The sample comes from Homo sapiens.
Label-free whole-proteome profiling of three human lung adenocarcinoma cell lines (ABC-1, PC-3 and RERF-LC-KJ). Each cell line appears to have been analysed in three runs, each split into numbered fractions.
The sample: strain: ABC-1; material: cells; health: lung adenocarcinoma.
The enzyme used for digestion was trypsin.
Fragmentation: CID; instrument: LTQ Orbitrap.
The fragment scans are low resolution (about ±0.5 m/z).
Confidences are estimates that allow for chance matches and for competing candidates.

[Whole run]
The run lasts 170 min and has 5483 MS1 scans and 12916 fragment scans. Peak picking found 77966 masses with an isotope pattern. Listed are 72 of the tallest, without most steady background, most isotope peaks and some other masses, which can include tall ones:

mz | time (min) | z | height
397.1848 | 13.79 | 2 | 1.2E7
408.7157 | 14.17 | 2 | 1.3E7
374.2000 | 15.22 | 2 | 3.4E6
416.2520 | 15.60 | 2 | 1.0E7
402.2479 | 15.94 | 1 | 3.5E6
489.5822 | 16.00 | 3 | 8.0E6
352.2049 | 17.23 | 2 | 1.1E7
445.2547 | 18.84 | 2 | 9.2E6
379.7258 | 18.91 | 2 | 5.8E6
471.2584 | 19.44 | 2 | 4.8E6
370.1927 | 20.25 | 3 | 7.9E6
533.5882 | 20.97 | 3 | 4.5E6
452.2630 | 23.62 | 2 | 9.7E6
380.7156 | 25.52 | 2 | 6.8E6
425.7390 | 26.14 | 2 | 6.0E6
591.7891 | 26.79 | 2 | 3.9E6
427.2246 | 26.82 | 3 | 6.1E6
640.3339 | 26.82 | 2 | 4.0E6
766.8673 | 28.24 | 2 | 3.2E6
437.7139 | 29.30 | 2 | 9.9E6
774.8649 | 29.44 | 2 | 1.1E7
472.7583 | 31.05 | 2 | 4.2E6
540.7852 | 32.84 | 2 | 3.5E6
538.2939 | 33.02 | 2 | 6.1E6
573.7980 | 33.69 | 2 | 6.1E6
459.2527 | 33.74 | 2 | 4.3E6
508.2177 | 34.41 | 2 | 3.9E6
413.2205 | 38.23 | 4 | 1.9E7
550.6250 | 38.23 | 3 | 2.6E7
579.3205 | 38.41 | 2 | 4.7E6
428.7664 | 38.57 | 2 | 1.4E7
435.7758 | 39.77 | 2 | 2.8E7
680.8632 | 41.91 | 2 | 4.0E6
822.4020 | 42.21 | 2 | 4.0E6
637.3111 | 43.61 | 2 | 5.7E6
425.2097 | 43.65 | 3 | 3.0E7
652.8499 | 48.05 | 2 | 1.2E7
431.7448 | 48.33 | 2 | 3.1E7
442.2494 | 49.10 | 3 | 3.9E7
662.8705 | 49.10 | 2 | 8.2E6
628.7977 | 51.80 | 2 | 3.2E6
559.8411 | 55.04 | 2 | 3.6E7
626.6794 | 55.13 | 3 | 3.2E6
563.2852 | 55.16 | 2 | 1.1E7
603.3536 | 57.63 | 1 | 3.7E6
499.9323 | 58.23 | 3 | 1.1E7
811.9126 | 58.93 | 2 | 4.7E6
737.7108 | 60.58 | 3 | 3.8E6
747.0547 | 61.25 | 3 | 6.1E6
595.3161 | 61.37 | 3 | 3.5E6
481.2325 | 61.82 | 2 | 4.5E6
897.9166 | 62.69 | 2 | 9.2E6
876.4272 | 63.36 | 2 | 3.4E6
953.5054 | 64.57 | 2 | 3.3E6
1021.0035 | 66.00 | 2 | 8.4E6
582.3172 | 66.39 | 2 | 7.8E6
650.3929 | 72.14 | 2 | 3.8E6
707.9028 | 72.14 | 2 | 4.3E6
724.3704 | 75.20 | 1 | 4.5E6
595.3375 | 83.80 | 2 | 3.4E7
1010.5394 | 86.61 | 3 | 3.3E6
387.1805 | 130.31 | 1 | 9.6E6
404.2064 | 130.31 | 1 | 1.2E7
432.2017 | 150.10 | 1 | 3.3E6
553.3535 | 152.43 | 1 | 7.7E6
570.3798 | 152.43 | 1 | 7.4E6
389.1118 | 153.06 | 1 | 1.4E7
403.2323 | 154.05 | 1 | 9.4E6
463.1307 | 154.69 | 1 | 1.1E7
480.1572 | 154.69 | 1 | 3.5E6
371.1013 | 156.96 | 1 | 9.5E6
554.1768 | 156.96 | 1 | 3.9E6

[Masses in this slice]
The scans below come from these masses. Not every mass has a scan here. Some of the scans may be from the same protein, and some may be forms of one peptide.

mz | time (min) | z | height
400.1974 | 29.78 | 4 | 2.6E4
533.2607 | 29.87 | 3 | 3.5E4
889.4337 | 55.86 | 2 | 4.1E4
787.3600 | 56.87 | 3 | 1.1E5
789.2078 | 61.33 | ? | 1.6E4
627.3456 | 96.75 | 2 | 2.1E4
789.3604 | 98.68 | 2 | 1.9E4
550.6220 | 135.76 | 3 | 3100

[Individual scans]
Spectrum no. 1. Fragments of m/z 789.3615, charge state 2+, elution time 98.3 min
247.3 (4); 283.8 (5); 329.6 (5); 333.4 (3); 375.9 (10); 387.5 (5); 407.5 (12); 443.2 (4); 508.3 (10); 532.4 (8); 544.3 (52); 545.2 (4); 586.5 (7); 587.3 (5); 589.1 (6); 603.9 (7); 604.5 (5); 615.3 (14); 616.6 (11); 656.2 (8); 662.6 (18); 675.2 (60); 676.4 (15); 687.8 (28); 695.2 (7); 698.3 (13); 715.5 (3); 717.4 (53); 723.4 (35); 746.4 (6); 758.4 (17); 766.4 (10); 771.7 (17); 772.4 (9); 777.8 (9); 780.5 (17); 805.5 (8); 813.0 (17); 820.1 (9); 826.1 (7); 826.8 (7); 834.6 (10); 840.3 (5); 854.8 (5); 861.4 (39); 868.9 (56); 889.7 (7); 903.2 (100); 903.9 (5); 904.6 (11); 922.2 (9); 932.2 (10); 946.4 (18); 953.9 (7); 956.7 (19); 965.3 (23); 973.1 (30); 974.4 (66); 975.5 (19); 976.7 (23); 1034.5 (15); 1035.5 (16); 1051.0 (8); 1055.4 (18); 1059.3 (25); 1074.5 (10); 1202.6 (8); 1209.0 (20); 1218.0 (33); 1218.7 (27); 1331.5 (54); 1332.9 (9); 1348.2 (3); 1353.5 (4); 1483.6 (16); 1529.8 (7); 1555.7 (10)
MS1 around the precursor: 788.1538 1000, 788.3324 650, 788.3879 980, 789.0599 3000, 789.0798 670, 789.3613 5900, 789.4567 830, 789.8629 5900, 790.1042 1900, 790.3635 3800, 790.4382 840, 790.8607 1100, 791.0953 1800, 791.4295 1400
Marked peaks: 375.9 -> y3 +EPM, 544.3 -> y5 +PA, 675.2 -> y6 +M, 861.4 -> y8 +GE, 974.4 -> y9 +L, 1218.7 -> y11 +PF, 717.4 -> b6, 903.2 -> b8 +GE, 1034.5 -> b9 +M, 1202.6 -> b11 +PA, 746.4 -> a7, 1331.5 -> y12 or b12, 780.5 -> precursor-H2O++, 545.2 -> y5 isotope, 975.5 -> y9 isotope
Putative peptide: MDIPFLGEMPAEPM
Conf.: 98%
Lower-ranked matches: n/a

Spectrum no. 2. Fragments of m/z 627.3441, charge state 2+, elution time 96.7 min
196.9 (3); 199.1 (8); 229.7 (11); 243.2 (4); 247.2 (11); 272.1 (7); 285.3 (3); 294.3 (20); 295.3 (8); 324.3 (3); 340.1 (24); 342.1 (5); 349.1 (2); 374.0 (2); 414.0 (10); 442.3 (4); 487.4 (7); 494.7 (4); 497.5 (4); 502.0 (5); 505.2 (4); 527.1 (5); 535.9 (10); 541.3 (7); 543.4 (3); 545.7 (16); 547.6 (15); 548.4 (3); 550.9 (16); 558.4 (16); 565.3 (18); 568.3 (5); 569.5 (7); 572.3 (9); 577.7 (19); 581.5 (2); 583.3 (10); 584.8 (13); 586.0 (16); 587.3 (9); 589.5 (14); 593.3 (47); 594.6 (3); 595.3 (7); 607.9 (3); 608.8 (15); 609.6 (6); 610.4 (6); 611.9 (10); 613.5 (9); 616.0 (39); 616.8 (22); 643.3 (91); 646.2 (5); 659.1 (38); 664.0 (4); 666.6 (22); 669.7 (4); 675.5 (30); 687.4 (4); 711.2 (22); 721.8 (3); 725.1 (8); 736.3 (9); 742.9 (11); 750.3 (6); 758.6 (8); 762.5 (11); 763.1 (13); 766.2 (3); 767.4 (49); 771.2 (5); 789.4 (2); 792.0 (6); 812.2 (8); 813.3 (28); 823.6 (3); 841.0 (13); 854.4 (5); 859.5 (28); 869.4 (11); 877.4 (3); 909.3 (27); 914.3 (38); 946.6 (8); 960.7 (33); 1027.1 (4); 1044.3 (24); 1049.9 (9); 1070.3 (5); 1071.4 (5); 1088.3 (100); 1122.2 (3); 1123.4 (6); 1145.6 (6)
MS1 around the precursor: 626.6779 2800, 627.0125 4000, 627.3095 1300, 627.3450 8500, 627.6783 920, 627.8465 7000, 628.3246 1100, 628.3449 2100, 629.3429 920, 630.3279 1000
Marked peaks: 294.3 -> y2 +QF, 595.3 -> y5 +SIT, 767.4 -> y7 +GD, 914.3 -> y8 +F, 340.1 -> b3 +LLL, 487.4 -> b4 +F, 659.1 -> b6 +GD, 859.5 -> b8 +SI, 960.7 -> b9 +T, 1088.3 -> b10 +Q, 750.3 -> y7-NH3, 199.1 -> a2
Putative peptide: LLLFGDSITQF
Conf.: 98%
Lower-ranked matches: n/a

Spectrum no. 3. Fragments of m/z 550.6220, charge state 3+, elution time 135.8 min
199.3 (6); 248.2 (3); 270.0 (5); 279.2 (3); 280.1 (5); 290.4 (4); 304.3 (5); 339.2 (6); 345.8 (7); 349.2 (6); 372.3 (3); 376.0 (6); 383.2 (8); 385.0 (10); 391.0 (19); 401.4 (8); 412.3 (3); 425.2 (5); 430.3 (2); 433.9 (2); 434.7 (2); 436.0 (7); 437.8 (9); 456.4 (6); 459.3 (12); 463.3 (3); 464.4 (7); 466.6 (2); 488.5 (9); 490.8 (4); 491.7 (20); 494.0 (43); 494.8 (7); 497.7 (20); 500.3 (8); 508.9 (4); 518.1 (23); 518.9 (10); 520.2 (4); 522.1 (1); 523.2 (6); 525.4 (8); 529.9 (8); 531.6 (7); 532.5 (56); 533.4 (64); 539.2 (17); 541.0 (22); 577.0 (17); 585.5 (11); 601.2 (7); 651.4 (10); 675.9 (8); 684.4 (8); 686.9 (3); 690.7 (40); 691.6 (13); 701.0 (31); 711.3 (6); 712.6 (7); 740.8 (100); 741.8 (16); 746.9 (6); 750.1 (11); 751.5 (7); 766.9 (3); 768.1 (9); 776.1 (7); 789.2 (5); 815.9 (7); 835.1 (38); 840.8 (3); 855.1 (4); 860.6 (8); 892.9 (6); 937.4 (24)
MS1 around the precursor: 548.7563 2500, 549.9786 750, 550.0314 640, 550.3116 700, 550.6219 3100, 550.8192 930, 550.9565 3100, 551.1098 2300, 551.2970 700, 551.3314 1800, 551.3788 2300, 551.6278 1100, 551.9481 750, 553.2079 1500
Marked peaks: 488.5 -> y4, 585.5 -> y5 +P, 690.7 -> y13++, 740.8 -> y14++ +V, 497.7 -> b5, 712.6 -> b7 +QS, 533.4 -> b11++, 768.1 -> b15++
Putative peptide: GLVNLQSGAPKPEENP
Conf.: 85%
Lower-ranked matches: n/a

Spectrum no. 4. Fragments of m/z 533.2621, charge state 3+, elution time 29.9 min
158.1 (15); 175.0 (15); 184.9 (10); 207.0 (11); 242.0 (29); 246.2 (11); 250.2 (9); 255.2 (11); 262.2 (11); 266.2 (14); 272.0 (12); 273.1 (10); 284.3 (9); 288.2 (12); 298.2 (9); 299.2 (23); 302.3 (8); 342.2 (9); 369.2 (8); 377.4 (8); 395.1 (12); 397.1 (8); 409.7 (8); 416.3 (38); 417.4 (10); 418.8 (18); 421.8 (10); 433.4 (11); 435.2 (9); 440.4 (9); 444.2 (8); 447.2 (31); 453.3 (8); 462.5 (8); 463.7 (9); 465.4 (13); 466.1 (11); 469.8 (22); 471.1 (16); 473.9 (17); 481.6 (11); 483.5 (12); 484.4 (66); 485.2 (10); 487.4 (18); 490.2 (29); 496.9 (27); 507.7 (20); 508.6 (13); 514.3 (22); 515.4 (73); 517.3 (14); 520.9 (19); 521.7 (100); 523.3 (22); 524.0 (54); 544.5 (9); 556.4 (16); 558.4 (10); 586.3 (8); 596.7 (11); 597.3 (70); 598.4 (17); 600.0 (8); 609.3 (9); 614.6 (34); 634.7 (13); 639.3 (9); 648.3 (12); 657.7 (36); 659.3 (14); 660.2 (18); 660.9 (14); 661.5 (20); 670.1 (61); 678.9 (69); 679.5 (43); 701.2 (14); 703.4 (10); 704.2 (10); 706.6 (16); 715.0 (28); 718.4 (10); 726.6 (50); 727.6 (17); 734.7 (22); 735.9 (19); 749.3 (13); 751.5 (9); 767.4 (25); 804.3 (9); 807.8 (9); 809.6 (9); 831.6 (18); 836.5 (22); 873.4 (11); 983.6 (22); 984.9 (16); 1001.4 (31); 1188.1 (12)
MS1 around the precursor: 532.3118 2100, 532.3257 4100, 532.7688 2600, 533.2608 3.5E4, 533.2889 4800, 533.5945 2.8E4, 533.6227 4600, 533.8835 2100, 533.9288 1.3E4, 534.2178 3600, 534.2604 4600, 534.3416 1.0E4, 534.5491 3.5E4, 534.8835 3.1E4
Marked peaks: 284.3 -> y2 +HK, 484.4 -> y4 +AE, 597.3 -> y5 +L, 831.6 -> y7 +SF, 416.3 -> y7++, 473.9 -> y8++ +D, 517.3 -> y9++ +S, 614.6 -> y11++ +HG, 678.9 -> y12++ +E, 242.0 -> b2 +LQ, 767.4 -> b7, 1001.4 -> b9 +SF, 657.7 -> b12++ +LAE, 726.6 -> b13++ +H, 485.2 -> y4 isotope, 598.4 -> y5 isotope
Putative peptide: LQEHGSDSFLAEHK
Conf.: 99%
Lower-ranked matches: n/a

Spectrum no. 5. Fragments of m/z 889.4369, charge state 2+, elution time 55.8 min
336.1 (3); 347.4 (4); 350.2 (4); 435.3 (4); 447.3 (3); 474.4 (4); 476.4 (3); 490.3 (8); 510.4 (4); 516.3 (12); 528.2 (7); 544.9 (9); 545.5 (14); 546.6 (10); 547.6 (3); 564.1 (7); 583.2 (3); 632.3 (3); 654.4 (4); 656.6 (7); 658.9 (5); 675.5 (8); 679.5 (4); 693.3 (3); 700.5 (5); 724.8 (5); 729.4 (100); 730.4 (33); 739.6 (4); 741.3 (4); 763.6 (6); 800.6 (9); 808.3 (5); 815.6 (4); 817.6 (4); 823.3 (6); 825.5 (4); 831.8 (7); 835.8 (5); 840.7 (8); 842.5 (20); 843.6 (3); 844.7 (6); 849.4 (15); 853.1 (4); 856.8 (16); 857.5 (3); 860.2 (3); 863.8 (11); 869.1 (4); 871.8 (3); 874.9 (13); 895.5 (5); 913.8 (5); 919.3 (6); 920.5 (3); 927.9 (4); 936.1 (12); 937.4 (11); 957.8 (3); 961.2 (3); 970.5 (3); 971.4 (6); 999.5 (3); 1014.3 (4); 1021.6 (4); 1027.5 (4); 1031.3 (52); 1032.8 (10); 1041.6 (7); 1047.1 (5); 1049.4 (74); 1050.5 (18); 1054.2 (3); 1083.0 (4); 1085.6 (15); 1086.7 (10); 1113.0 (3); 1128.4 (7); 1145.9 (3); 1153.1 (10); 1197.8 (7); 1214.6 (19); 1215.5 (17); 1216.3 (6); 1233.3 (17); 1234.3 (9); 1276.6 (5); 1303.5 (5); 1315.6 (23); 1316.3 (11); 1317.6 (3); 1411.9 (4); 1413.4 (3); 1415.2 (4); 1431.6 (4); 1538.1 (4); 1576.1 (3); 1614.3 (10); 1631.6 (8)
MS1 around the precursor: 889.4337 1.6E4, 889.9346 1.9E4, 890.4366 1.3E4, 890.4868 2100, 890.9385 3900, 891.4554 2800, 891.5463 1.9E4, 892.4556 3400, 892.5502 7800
Marked peaks: 936.1 -> y8, 1049.4 -> y9 +L, 729.4 -> b6, 1316.3 -> b11, 1631.6 -> b14 +IMA, 919.3 -> y8-NH3, 516.3 -> y9-H2O++, 730.4 -> b6 isotope, 920.5 -> y8-NH3 isotope, 1050.5 -> y9 isotope
Putative peptide: IEDLEELDPDFIMAK
Conf.: 85%
Lower-ranked matches: n/a

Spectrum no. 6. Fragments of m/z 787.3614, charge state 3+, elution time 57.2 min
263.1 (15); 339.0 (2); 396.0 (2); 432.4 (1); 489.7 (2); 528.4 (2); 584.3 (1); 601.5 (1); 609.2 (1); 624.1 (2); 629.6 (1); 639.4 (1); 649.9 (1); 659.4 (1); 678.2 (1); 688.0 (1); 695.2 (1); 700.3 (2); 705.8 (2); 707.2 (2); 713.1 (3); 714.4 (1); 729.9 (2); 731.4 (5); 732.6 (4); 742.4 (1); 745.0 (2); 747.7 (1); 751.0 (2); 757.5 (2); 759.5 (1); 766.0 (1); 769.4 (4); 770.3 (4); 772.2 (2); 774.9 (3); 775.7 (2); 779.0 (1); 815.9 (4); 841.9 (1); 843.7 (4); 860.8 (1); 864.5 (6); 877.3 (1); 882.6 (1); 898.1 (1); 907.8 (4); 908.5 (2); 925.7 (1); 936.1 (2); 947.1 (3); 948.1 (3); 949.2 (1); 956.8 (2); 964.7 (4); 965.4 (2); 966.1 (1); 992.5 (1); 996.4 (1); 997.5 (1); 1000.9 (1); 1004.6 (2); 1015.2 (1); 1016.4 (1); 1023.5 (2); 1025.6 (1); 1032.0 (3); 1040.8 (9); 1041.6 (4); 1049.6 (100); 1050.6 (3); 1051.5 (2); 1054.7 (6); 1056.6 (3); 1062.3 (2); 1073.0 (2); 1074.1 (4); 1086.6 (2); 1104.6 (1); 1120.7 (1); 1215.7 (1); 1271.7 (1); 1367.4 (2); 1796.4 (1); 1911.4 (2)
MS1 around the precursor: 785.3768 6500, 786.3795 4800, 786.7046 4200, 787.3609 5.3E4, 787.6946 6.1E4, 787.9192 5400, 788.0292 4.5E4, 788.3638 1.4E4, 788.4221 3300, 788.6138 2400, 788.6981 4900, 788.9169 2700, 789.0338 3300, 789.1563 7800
Marked peaks: 263.1 -> y2 +PF, 843.7 -> y8, 815.9 -> y17++, 731.4 -> b7, 864.5 -> b18++, 907.8 -> b19++ +S, 1049.6 -> b22++ +DPA, 1056.6 -> b11-NH3, 1040.8 -> b22-H2O++
Putative peptide: EN[Deamidated]GSDNLPSSAGSGDKPLSDPAPF
Conf.: 75%
Lower-ranked matches: ENGSDN[Deamidated]LPSSAGSGDKPLSDPAPF - 10%
Positional isomers that this scan does not fully resolve.

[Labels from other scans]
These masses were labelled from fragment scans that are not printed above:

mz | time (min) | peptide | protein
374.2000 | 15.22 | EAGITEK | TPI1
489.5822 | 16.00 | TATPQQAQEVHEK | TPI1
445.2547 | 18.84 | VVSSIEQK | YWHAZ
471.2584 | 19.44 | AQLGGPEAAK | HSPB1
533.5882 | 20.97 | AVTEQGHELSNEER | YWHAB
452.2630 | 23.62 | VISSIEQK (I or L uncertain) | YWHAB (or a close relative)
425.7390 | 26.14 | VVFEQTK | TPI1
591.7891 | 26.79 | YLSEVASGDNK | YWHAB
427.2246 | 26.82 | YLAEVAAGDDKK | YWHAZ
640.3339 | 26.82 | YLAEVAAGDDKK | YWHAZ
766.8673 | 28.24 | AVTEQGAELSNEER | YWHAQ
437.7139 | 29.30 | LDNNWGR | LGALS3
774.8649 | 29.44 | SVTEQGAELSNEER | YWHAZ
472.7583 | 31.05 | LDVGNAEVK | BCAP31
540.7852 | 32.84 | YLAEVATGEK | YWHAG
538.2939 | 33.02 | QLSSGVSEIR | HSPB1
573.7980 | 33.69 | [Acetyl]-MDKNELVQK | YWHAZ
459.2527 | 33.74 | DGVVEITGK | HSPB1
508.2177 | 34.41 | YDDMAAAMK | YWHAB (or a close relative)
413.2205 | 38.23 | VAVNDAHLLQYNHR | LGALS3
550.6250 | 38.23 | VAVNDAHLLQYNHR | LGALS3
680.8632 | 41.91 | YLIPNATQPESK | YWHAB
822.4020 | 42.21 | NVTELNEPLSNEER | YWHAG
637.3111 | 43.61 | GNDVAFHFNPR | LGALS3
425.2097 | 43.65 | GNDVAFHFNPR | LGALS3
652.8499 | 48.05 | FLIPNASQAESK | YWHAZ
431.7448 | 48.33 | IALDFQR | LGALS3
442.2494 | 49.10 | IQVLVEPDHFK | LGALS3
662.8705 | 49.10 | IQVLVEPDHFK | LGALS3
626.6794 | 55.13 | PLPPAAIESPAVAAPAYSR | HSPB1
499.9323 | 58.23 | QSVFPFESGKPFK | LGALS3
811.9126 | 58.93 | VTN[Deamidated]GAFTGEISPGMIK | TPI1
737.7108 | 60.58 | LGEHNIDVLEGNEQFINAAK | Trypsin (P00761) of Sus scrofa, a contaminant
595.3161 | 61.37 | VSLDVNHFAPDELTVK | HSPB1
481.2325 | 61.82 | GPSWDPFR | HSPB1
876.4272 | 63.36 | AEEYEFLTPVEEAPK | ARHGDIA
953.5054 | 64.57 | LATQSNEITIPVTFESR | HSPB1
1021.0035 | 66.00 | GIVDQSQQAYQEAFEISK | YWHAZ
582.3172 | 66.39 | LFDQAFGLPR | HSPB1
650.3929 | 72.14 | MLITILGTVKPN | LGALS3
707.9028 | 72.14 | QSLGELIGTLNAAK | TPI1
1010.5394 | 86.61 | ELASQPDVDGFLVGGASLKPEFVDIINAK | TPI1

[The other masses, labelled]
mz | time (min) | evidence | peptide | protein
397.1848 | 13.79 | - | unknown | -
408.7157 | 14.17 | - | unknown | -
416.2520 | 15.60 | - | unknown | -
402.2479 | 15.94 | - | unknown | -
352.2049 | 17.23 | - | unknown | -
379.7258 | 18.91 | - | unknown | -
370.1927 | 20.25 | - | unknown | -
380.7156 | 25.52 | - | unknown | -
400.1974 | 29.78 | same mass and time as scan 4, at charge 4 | LQEHGSDSFLAEHK | FKBP3
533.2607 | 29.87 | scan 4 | LQEHGSDSFLAEHK | FKBP3
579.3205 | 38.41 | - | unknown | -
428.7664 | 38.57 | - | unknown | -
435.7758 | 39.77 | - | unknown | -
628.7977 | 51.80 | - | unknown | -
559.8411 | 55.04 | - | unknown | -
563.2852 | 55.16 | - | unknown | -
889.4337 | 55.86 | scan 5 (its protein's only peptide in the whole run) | IEDLEELDPDFIMAK | EIF3A (rests on one peptide)
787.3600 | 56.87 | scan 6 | EN[Deamidated]GSDNLPSSAGSGDKPLSDPAPF (site uncertain) | TPD52L2
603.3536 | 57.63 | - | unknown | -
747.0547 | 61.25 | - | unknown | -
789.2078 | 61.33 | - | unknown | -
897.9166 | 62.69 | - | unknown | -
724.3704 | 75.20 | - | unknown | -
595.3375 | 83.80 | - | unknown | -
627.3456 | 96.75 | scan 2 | LLLFGDSITQF | IAH1
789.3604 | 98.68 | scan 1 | MDIPFLGEMPAEPM | NAXE
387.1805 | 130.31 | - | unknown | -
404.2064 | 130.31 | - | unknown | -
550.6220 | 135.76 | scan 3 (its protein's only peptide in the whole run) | GLVNLQSGAPKPEENP | AP3M1 (rests on one peptide)
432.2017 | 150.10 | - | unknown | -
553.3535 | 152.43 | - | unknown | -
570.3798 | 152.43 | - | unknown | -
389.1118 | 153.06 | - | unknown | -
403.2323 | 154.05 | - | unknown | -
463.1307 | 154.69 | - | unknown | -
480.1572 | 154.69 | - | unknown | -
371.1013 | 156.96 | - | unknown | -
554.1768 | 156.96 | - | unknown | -